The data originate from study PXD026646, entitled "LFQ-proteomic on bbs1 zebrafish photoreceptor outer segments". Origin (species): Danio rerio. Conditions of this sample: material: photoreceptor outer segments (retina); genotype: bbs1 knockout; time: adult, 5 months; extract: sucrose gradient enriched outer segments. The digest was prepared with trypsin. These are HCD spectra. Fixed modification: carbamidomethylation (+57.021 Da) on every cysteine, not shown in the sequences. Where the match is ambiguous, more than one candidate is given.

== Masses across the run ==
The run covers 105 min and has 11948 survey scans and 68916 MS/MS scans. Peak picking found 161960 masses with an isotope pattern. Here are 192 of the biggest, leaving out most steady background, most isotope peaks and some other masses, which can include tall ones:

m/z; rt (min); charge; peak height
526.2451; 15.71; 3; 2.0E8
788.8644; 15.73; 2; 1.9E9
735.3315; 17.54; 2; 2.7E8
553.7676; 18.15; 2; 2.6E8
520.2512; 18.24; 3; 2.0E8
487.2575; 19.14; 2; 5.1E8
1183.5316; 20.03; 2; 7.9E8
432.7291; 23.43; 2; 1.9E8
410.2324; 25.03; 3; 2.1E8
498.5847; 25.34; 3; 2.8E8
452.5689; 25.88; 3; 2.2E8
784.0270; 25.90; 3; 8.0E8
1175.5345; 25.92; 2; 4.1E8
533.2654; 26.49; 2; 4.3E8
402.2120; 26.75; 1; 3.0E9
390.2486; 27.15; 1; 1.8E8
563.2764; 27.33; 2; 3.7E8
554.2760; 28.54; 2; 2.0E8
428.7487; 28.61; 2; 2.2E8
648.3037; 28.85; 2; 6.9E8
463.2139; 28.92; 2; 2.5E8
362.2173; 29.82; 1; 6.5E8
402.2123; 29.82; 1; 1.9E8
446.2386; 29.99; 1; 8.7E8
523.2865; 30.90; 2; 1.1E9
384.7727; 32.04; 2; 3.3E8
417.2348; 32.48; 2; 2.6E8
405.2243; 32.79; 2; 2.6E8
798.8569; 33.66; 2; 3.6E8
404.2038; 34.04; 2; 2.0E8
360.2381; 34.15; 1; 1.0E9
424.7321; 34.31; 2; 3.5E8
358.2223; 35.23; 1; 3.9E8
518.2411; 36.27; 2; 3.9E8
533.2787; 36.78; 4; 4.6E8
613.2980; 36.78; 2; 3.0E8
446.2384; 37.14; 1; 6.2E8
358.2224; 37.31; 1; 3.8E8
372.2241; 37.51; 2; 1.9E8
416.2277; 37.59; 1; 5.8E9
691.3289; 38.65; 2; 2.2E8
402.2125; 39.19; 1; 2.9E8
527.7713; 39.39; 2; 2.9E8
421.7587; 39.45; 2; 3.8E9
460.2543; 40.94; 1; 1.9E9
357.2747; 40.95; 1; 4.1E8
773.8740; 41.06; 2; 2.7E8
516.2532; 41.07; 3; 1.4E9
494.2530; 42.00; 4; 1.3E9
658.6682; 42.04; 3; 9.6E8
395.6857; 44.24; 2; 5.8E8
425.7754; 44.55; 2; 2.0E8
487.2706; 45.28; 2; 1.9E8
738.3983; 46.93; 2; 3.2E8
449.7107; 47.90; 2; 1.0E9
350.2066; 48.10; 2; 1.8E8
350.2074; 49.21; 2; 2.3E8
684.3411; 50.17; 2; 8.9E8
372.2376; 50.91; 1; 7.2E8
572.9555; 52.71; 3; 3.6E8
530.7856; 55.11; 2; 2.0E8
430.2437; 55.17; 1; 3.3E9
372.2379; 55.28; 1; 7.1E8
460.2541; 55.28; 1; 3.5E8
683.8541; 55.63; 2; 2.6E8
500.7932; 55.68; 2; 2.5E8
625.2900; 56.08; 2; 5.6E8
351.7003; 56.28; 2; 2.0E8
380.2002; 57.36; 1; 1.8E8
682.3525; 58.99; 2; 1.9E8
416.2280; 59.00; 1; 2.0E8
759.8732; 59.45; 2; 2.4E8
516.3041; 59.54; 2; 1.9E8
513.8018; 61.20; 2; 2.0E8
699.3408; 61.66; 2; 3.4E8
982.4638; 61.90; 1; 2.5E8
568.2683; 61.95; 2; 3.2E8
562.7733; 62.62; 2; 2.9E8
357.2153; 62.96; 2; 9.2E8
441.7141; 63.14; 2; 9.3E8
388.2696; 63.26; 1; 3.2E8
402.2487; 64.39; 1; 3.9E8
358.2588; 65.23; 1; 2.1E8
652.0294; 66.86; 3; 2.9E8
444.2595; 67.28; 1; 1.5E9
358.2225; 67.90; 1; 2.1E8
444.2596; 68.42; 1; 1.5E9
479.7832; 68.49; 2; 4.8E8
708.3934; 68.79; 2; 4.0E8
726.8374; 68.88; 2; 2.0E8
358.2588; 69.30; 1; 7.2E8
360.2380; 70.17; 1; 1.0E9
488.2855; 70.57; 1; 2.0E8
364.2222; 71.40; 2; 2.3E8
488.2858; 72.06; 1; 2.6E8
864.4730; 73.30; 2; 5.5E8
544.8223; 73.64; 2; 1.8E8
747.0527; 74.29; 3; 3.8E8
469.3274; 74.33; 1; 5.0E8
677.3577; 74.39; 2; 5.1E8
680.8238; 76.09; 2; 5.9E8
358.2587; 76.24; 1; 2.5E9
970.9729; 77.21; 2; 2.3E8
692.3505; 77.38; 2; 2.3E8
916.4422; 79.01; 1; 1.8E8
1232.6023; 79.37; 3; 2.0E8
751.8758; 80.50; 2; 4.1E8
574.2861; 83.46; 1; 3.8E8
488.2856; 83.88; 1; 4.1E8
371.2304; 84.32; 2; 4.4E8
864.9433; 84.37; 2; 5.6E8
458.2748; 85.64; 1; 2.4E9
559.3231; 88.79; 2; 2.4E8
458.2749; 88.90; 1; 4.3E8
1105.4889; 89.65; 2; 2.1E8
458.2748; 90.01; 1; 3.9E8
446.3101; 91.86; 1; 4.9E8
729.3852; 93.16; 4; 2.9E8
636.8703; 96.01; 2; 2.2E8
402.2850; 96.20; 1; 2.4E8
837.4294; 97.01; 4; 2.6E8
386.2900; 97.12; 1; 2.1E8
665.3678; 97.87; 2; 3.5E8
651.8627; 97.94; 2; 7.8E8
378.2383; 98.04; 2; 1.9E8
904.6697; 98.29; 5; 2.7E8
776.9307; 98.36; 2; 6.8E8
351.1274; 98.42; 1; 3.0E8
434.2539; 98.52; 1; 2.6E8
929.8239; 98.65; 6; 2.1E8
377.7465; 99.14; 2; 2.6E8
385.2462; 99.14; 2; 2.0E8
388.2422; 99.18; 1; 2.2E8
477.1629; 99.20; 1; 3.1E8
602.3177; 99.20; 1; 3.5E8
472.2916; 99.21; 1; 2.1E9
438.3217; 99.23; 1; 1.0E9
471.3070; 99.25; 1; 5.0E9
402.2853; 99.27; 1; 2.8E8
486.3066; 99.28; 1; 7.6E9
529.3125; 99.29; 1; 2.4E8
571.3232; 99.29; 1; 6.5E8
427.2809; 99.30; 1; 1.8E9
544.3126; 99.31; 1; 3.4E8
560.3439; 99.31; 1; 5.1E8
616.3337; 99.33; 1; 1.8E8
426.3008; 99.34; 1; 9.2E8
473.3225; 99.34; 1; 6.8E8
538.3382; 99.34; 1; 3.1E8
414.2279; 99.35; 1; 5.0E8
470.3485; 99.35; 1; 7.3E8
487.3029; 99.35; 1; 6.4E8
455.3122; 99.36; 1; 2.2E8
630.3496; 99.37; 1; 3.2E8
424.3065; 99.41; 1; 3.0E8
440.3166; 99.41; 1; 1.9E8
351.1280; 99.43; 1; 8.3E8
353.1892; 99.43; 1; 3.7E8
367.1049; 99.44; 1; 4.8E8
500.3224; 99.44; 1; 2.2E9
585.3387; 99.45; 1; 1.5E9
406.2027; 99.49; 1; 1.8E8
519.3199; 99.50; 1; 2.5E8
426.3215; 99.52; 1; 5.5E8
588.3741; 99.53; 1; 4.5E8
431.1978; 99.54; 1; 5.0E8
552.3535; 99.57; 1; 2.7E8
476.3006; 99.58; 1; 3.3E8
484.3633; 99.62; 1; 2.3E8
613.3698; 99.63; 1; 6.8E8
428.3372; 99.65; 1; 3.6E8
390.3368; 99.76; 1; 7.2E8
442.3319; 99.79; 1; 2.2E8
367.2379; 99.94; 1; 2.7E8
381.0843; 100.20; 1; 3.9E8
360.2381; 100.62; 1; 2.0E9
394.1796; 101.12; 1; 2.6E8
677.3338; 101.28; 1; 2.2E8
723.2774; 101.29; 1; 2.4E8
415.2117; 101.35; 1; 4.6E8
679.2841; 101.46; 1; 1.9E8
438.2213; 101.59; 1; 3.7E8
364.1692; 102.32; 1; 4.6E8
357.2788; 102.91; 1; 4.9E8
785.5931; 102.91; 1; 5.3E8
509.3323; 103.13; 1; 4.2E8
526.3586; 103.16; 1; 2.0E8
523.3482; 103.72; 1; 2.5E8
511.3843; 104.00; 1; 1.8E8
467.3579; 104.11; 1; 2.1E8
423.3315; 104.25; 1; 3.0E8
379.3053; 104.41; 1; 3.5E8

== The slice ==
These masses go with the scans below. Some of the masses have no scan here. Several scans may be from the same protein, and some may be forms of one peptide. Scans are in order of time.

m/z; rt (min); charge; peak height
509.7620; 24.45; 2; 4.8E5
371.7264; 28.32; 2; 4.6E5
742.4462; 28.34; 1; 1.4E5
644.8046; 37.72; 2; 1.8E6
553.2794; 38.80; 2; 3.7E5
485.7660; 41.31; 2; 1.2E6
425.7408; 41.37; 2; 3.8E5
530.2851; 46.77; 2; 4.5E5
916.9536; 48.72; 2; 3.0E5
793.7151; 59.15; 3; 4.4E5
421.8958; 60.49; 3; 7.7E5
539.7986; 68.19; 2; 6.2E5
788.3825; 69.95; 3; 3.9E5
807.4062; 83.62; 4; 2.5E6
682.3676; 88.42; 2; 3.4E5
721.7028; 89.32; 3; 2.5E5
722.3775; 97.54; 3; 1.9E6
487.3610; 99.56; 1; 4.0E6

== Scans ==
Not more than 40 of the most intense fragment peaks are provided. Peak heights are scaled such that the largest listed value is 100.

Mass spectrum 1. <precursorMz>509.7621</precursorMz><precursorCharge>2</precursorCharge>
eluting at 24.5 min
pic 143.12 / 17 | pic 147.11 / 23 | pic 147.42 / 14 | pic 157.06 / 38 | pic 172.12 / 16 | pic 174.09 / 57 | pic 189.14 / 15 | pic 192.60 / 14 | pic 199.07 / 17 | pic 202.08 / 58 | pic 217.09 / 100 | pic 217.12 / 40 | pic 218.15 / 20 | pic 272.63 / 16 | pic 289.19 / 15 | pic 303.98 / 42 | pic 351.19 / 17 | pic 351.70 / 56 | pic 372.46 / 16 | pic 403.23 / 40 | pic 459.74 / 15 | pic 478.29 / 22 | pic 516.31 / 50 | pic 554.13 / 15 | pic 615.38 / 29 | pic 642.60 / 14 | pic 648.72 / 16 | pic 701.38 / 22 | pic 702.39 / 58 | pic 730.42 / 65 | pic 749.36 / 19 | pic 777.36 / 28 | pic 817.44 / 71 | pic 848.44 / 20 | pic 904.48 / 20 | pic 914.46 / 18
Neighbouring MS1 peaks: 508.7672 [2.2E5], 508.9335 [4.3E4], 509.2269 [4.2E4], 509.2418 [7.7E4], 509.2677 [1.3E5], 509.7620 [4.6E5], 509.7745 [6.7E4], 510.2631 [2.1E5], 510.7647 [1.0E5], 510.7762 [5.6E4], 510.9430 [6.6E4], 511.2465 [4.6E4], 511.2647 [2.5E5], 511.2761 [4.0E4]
Putative peptide: NSSDVINAAK
Assignment confidence: near certain
Protein: Catenin alpha-2 (Ctnna2, B7ZC77)
Identified fragments: 147.11 y1; 174.09 a2; 202.08 b2; 218.15 y2; 289.19 y3; 403.23 y4; 516.31 y5; 615.38 y6; 730.42 y7; 817.44 y8; 904.48 y9

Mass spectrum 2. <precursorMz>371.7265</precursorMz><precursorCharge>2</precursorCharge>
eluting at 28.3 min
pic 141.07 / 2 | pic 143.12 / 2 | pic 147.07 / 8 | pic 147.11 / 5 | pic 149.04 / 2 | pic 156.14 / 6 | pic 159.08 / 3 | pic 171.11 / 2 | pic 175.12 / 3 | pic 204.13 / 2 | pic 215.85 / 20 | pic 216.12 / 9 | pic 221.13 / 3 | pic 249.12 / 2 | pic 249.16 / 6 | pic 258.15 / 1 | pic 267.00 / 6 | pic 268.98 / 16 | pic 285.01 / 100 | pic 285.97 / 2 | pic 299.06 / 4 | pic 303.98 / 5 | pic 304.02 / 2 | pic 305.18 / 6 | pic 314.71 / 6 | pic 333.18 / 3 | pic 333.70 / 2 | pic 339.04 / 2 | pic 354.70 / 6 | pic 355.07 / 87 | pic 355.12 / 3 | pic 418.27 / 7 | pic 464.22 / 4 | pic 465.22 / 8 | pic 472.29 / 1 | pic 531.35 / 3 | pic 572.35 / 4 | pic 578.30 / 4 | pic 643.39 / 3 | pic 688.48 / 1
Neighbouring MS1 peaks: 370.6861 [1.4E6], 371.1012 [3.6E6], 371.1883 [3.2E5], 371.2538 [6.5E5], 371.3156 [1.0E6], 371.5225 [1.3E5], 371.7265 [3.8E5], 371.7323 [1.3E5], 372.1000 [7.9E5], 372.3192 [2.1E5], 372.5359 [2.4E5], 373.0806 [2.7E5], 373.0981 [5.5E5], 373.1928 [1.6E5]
Putative peptide: NPLITGK
Assignment confidence: very likely
Protein: Small nuclear ribonucleoprotein Sm D2 (snrpd2, Q567V5)
Identified fragments: 147.11 y1; 204.13 y2; 305.18 y3; 314.71 y6++; 418.27 y4; 531.35 y5

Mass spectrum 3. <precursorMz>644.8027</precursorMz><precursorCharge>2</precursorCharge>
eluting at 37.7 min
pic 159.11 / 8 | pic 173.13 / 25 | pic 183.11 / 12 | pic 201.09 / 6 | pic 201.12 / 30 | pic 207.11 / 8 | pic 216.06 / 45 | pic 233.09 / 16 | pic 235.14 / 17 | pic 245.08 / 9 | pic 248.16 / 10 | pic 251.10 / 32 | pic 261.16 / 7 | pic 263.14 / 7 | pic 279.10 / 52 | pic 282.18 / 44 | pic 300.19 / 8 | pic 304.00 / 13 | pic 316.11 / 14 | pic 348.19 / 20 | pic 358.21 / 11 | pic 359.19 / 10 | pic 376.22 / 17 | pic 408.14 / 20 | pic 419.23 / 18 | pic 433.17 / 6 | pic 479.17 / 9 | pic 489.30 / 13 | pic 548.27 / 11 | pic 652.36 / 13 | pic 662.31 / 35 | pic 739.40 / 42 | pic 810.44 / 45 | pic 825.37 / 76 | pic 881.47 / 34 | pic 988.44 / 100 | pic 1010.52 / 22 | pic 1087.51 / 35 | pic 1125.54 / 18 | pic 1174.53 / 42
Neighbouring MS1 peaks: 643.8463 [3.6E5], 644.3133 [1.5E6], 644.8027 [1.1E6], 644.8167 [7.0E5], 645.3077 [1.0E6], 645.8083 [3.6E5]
Putative peptide: YDEAASYIQTK
Assignment confidence: very likely
Protein: Guanine nucleotide-binding protein G(i) subunit alpha-2 (gnai2b, Q7ZWI5)
Identified fragments: 248.16 y2; 251.10 a2; 279.10 b2; 316.11 internal-DEA; 358.21 y3-H2O; 359.19 y3-NH3; 376.22 y3; 408.14 b3; 479.17 b4; 489.30 y4; 652.36 y5; 739.40 y6; 810.44 y7; 881.47 y8; 1010.52 y9; 1125.54 y10
Probable second peptide in the scan: ISVYYNEASGGK [z=2] - 201.12 b2; 261.16 y3; 300.19 b3; 348.19 y4; 419.23 y5; 548.27 y6; 662.31 y7; 825.37 y8; 988.44 y9; 1087.51 y10; 1174.53 y11

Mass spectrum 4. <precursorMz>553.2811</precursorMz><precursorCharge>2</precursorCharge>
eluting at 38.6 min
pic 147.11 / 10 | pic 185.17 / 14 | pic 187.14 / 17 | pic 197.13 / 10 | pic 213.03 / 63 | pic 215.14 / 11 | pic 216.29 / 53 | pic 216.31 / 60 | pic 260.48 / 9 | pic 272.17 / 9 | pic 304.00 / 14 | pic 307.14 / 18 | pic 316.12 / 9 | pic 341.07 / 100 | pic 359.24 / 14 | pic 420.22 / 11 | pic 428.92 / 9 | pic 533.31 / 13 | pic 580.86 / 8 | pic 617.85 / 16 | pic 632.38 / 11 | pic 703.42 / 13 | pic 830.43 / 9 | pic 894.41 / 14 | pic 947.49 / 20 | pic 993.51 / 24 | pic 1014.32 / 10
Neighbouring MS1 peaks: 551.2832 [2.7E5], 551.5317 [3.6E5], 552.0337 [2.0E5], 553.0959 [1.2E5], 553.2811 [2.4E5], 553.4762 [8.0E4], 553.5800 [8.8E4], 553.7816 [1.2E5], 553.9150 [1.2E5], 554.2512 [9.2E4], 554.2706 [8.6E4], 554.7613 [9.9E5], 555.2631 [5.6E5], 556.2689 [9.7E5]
Putative peptide: ASDEAVILCK
Assignment confidence: near certain
Protein: 26S proteasome non-ATPase regulatory subunit 13 (psmd13, Q7ZU69)
Identified fragments: 147.11 y1; 307.14 y2; 420.22 y3; 533.31 y4; 632.38 y5; 703.42 y6; 947.49 y8

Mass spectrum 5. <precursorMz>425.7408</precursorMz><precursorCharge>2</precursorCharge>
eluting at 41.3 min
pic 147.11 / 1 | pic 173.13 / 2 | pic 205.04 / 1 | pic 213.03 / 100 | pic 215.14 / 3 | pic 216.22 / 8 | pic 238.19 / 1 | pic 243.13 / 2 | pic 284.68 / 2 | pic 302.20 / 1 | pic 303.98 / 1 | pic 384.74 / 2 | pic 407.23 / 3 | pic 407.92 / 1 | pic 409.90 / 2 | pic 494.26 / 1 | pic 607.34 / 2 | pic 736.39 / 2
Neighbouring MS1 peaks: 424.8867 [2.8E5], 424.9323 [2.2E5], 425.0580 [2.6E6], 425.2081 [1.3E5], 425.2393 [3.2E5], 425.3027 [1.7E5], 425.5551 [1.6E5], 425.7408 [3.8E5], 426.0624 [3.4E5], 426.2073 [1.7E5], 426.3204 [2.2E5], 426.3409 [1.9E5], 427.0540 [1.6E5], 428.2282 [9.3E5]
Putative peptide: IELSPYK via the M+1 peak
Assignment confidence: very likely
Protein: Transmembrane 9 superfamily member (tm9sf2, Q7ZUF5)
Identified fragments: 147.11 y1; 215.14 a2; 243.13 b2; 407.23 y3; 494.26 y4; 607.34 y5; 736.39 y6

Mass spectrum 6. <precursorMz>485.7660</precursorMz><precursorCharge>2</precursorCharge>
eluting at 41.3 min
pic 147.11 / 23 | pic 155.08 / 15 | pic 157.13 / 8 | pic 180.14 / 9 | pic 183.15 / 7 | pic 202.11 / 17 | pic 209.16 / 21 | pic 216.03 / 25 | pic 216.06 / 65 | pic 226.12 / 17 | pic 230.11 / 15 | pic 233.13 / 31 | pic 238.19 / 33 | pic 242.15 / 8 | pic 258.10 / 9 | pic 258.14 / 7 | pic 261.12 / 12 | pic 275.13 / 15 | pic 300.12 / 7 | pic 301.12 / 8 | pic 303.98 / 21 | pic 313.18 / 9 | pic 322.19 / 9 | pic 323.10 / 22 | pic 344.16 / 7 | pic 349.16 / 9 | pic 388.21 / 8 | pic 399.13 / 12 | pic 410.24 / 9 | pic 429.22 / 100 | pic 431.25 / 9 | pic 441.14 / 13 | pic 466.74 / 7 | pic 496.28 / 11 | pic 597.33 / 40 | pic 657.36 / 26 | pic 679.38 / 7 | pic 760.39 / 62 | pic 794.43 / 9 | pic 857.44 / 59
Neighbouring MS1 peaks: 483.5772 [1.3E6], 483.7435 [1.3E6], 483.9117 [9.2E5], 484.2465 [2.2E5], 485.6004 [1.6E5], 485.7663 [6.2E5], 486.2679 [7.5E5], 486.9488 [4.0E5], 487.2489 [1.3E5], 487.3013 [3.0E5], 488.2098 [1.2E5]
Putative peptide: IPYTYSVK
Assignment confidence: near certain
Protein: Transmembrane 9 superfamily member (tm9sf2, Q7ZUF5)
Identified fragments: 147.11 y1; 183.15 a2; 429.22 y7++; 496.28 y4; 597.33 y5; 760.39 y6; 857.44 y7

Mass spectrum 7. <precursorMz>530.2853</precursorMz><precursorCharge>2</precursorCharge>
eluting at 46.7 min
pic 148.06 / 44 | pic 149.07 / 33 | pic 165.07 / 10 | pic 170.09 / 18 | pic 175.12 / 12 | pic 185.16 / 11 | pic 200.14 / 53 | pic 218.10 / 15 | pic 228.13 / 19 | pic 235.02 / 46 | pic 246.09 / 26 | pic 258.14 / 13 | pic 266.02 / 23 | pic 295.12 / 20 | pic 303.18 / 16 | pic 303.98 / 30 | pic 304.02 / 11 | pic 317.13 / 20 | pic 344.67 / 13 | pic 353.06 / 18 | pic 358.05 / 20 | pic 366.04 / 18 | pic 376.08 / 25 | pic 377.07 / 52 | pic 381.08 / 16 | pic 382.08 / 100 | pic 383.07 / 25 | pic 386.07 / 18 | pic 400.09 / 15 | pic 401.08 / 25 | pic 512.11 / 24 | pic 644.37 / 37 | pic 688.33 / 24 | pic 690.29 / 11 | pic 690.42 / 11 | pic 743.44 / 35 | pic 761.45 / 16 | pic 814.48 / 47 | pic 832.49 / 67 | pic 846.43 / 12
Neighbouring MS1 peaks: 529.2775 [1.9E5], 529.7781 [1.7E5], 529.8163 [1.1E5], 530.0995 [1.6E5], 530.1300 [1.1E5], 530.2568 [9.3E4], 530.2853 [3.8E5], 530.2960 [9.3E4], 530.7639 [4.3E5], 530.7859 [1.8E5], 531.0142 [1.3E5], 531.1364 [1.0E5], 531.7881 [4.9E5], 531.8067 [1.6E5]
Putative peptide: NMAVLVEQR
Assignment confidence: near certain
Protein: 26S proteasome non-ATPase regulatory subunit 13 (psmd13, Q7ZU69)
Identified fragments: 175.12 y1; 218.10 a2; 246.09 b2; 303.18 y2; 317.13 b3; 644.37 y5; 743.44 y6; 814.48 y7

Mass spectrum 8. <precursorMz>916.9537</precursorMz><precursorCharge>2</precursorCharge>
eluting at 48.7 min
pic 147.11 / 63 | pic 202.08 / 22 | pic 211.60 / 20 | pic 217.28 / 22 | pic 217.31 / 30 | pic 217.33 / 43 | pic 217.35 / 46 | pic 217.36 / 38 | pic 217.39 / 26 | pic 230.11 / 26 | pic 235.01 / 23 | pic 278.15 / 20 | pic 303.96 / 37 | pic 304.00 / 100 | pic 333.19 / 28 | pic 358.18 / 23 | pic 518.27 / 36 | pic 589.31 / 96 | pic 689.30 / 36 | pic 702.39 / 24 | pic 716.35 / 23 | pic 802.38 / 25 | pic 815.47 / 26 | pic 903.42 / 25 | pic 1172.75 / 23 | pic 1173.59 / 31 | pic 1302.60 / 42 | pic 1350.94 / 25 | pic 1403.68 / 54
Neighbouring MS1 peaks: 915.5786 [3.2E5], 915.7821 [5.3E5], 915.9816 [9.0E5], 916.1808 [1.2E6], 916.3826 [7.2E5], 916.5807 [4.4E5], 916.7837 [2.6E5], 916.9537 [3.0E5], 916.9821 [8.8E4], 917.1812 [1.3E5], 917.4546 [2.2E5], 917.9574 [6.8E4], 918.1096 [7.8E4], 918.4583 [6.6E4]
Putative peptide: TSIQTEDDQLIAGQSAR
Assignment confidence: near certain
Protein: Catenin alpha-2 (Ctnna2, B7ZC77)
Identified fragments: 333.19 y3; 518.27 y5; 589.31 y6; 702.39 y7; 815.47 y8; 1173.59 y11; 1302.60 y12; 1403.68 y13

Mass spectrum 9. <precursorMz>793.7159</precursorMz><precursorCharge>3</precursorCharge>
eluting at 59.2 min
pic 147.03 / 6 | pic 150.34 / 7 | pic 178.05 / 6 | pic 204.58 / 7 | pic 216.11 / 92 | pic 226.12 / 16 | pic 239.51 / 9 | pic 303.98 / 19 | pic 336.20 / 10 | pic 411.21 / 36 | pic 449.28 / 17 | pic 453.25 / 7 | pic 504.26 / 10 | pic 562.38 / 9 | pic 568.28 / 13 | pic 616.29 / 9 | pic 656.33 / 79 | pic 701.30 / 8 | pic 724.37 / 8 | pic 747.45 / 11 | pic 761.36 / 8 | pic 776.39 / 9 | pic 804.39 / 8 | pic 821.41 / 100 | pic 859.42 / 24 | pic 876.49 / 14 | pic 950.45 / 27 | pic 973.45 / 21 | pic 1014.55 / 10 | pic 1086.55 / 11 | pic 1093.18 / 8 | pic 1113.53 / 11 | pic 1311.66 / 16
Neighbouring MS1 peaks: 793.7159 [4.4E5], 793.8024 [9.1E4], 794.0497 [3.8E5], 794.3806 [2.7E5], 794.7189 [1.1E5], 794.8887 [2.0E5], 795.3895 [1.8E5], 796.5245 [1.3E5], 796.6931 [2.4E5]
Putative peptide: VVHIINAEM(ox)ENYEPGVYTER
Assignment confidence: near certain
Protein: Catenin alpha-2 (Ctnna2, B7ZC77)
Identified fragments: 336.20 b3; 411.21 y7++; 449.28 b4; 562.38 b5; 568.28 y4; 724.37 y6; 747.45 b7; 804.39 y7-NH3; 821.41 y7; 876.49 b8; 950.45 y8; 1113.53 y9

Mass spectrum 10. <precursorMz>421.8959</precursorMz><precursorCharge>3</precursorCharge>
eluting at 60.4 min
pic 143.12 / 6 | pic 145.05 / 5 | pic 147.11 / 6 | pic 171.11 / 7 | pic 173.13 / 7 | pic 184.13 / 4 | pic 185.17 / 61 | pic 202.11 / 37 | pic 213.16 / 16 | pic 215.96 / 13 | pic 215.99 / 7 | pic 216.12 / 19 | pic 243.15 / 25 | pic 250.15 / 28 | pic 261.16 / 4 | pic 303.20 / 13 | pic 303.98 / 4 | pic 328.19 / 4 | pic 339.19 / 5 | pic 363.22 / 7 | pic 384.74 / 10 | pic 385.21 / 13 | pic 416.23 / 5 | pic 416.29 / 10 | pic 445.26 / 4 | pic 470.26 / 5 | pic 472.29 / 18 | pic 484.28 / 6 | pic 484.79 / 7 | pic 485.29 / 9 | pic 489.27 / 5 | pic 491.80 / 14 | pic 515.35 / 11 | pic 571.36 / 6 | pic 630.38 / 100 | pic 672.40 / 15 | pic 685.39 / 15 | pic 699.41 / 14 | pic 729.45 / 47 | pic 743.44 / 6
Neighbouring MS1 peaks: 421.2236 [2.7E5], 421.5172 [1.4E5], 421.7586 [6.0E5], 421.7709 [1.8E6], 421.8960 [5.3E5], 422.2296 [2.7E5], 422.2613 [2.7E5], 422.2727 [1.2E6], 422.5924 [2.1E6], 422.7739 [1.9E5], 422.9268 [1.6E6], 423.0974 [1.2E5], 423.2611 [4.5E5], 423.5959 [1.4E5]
Putative peptide: ITHYFIDLNK
Assignment confidence: very likely
Protein: Phytanoyl-CoA hydroxylase-interacting protein-like (phyhipl, A4QNW7)
Identified fragments: 147.11 y1; 243.15 y2-H2O; 261.16 y2; 416.23 precursor-NH3+++; 489.27 y4
Probable second peptide in the scan: IVDVLGVK [z=2] - 213.16 b2; 303.20 y3; 328.19 b3; 416.29 y4; 515.35 y5; 630.38 y6; 729.45 y7

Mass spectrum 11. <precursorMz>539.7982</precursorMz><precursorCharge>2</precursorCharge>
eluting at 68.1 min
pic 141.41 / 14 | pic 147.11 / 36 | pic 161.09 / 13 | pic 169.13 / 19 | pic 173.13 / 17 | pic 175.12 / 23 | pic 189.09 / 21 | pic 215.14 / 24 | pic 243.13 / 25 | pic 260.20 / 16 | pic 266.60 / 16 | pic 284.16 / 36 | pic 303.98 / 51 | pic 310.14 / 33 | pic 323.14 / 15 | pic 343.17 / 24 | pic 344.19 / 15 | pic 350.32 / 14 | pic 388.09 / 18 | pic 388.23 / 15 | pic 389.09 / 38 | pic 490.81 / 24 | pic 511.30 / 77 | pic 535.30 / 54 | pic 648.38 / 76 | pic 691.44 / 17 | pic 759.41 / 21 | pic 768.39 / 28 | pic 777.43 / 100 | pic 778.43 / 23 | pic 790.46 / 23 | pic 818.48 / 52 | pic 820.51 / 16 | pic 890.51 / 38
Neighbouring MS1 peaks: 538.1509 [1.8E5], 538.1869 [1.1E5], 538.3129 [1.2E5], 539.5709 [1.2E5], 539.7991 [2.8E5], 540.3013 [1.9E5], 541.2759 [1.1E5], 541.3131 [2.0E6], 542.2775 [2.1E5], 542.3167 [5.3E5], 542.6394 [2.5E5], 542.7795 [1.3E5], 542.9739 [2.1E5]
Putative peptide: STIELFVNR
Assignment confidence: near certain
Protein: Transmembrane 9 superfamily member (tm9sf2, Q7ZUF5)
Identified fragments: 161.09 a2; 175.12 y1; 189.09 b2; 284.16 b3-H2O; 388.23 y3; 535.30 y4; 648.38 y5; 759.41 y6-H2O; 777.43 y6; 890.51 y7

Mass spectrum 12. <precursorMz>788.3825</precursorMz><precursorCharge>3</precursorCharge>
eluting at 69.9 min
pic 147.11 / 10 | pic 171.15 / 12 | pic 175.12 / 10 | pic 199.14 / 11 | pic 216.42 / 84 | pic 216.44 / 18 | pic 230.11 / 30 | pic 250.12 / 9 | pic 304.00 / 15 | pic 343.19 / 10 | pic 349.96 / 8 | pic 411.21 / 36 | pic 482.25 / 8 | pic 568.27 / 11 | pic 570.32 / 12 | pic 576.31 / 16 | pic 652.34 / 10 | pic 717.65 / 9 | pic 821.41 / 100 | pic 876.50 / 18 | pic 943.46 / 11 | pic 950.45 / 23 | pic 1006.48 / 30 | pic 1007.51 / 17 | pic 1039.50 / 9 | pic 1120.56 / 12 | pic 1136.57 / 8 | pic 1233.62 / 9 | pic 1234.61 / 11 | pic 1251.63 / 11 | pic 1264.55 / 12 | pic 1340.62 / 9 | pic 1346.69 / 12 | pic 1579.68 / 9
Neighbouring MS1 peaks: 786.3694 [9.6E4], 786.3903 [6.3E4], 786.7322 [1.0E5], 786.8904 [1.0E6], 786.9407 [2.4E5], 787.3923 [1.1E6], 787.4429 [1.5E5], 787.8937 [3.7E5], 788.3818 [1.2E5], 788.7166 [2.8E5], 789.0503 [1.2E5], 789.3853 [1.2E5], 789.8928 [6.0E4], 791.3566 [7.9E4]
Relative to scan 9, the neutral mass is about 16.00 Da lighter. Recurring here: that scan's b8, y4, y7, y7++ and y8.
Putative peptide: VVHIINAEMENYEPGVYTER
Assignment confidence: very likely
Protein: Catenin alpha-2 (Ctnna2, B7ZC77)
Identified fragments: 171.15 a2; 175.12 y1; 199.14 b2; 411.21 y7++; 568.27 y4; 821.41 y7; 876.50 b8; 950.45 y8; 1136.57 b10

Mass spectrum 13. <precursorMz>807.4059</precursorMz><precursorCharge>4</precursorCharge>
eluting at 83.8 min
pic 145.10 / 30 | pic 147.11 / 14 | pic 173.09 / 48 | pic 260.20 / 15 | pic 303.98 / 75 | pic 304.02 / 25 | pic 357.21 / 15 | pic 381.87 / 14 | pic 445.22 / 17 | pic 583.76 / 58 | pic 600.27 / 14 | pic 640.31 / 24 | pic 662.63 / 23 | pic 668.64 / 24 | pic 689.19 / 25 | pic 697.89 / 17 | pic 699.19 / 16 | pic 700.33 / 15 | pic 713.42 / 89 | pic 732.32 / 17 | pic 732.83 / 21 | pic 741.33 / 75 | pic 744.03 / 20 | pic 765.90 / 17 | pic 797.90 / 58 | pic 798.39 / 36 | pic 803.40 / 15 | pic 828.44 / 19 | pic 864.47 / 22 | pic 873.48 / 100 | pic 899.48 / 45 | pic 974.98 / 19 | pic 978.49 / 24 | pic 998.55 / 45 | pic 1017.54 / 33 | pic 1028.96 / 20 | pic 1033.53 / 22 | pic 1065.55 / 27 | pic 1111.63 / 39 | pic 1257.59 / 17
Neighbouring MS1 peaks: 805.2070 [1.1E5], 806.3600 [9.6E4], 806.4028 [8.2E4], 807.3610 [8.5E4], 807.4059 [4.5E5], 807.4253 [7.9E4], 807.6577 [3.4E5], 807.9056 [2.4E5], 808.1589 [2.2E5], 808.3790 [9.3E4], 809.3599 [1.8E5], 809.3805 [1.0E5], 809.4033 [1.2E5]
Putative peptide: TAVIDHHNYDISDPGEHTLIVADPENLLK
Assignment confidence: very likely
Protein: Dolichyl-diphosphooligosaccharide--protein glycosyltransferase 48 kDa subunit (ddost, Q6NYS8)
Identified fragments: 145.10 a2; 147.11 y1; 173.09 b2; 260.20 y2; 357.21 y6++; 583.76 b10++; 640.31 b11++; 713.42 y6; 732.32 b13-H2O++; 732.83 b13-NH3++; 741.33 b13++; 828.44 y7; 864.47 y16-H2O++; 873.48 y16++; 899.48 y8; 998.55 y9; 1111.63 y10; 1257.59 b23++

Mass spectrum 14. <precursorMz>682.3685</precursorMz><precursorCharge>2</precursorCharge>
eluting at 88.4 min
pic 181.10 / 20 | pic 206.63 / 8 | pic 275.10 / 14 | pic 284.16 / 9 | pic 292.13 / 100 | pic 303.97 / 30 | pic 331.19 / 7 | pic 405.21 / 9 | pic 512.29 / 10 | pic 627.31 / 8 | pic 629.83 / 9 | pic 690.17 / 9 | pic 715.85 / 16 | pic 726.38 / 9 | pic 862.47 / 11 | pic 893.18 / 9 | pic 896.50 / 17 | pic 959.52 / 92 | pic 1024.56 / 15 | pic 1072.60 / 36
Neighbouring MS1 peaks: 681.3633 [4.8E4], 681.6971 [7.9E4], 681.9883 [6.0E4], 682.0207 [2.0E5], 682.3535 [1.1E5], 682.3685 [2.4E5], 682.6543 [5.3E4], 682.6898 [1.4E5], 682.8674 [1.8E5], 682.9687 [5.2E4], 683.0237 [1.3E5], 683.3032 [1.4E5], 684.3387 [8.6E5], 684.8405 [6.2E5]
Putative peptide: YQLPAEALFSPK
Assignment confidence: very likely
Protein: Phytanoyl-CoA hydroxylase-interacting protein-like (phyhipl, A4QNW7)
Identified fragments: 275.10 b2-NH3; 292.13 b2; 331.19 y3; 405.21 b3; 862.47 y8; 959.52 y9; 1072.60 y10

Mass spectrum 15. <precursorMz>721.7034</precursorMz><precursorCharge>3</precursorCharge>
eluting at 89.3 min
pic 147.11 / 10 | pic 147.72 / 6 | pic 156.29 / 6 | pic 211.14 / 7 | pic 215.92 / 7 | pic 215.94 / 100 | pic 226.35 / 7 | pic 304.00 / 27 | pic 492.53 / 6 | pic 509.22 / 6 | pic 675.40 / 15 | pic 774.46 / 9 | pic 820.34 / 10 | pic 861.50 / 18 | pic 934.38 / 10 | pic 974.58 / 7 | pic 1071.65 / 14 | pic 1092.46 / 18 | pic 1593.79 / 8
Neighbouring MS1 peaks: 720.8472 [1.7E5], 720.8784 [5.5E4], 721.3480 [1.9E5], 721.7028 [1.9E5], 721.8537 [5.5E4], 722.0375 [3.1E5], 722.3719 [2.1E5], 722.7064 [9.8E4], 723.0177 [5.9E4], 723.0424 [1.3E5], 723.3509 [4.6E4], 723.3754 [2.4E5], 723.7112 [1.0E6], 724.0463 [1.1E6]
Putative peptide: REEEEFNTGPLSVLTQSVK
Assignment confidence: very likely
Protein: Small nuclear ribonucleoprotein Sm D2 (snrpd2, Q567V5)
Identified fragments: 147.11 y1; 509.22 b8-H2O++; 675.40 y6; 820.34 b6; 861.50 y8; 934.38 b7; 974.58 y9; 1071.65 y10; 1092.46 b9

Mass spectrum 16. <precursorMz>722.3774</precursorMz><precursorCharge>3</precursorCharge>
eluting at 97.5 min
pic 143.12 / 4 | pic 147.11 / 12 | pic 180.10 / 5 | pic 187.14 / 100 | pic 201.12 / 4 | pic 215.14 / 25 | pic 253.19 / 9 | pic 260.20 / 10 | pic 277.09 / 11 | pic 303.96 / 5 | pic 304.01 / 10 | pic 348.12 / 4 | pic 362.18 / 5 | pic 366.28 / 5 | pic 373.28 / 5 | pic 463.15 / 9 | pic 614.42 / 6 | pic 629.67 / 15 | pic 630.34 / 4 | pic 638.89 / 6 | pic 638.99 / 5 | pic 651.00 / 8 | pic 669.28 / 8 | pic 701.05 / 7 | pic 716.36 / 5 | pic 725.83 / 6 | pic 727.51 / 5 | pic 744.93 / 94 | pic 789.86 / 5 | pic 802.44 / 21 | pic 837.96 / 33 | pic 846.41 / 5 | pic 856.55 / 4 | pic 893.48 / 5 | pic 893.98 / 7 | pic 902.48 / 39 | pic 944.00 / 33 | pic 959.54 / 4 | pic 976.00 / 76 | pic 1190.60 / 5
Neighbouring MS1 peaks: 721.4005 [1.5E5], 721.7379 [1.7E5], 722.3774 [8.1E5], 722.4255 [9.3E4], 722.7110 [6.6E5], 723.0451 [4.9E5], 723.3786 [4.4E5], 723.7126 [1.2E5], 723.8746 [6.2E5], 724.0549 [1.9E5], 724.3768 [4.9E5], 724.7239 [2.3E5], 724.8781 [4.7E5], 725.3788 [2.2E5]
Putative peptide: TLM(ox)EADPDRYTELLQLIK
Assignment confidence: near certain
Protein: 5-demethoxyubiquinone hydroxylase, mitochondrial (coq7, A2RV27)
Identified fragments: 147.11 y1; 187.14 y3++; 215.14 b2; 260.20 y2; 277.09 internal-M(ox)E; 348.12 internal-M(ox)EA; 362.18 b3; 373.28 y3; 463.15 internal-M(ox)EAD; 614.42 y5; 638.89 y10++; 651.00 y16+++; 701.05 precursor-CH4SO+++; 727.51 y6; 744.93 y12++; 802.44 y13++; 837.96 y14++; 856.55 y7; 893.48 y15-H2O++; 893.98 y15-H2O++ M+1; 902.48 y15++; 944.00 y16-CH4SO++; 976.00 y16++

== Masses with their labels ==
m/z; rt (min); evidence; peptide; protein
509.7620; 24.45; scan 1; NSSDVINAAK; Ctnna2
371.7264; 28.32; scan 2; NPLITGK; snrpd2
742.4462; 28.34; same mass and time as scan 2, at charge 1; NPLITGK; snrpd2
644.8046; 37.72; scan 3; YDEAASYIQTK; gnai2b
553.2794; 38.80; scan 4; ASDEAVILCK; psmd13
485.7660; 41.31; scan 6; IPYTYSVK; tm9sf2
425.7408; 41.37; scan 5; IELSPYK via the M+1 peak; tm9sf2
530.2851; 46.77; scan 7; NMAVLVEQR; psmd13
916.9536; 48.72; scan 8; TSIQTEDDQLIAGQSAR; Ctnna2
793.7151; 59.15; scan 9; VVHIINAEM(ox)ENYEPGVYTER; Ctnna2
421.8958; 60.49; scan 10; ITHYFIDLNK; phyhipl
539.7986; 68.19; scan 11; STIELFVNR; tm9sf2
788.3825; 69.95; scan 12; VVHIINAEMENYEPGVYTER; Ctnna2
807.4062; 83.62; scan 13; TAVIDHHNYDISDPGEHTLIVADPENLLK; ddost
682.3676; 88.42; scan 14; YQLPAEALFSPK; phyhipl
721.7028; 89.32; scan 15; REEEEFNTGPLSVLTQSVK; snrpd2
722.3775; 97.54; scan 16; TLM(ox)EADPDRYTELLQLIK; coq7
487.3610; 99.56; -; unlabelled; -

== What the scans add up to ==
- Scans 1, 8, 9 and 12: 3 peptides of Catenin alpha-2 (Ctnna2, B7ZC77). These scans cover residues 510-529, 613-629 and 697-706 of its 865 residues.
- Scans 2 and 15: 2 peptides of Small nuclear ribonucleoprotein Sm D2 (snrpd2, Q567V5). These scans cover residues 19-37 and 112-118 of its 118 residues.
- Scans 4 and 7: 2 peptides of 26S proteasome non-ATPase regulatory subunit 13 (psmd13, Q7ZU69). These scans cover residues 108-117 and 364-372 of its 378 residues.
- Scans 5, 6 and 11: 3 peptides of Transmembrane 9 superfamily member (tm9sf2, Q7ZUF5). These scans cover residues 53-61, 100-106 and 262-269 of its 658 residues.
- Scans 10 and 14: 2 peptides of Phytanoyl-CoA hydroxylase-interacting protein-like (phyhipl, A4QNW7). These scans cover residues 80-89 and 252-263 of its 377 residues.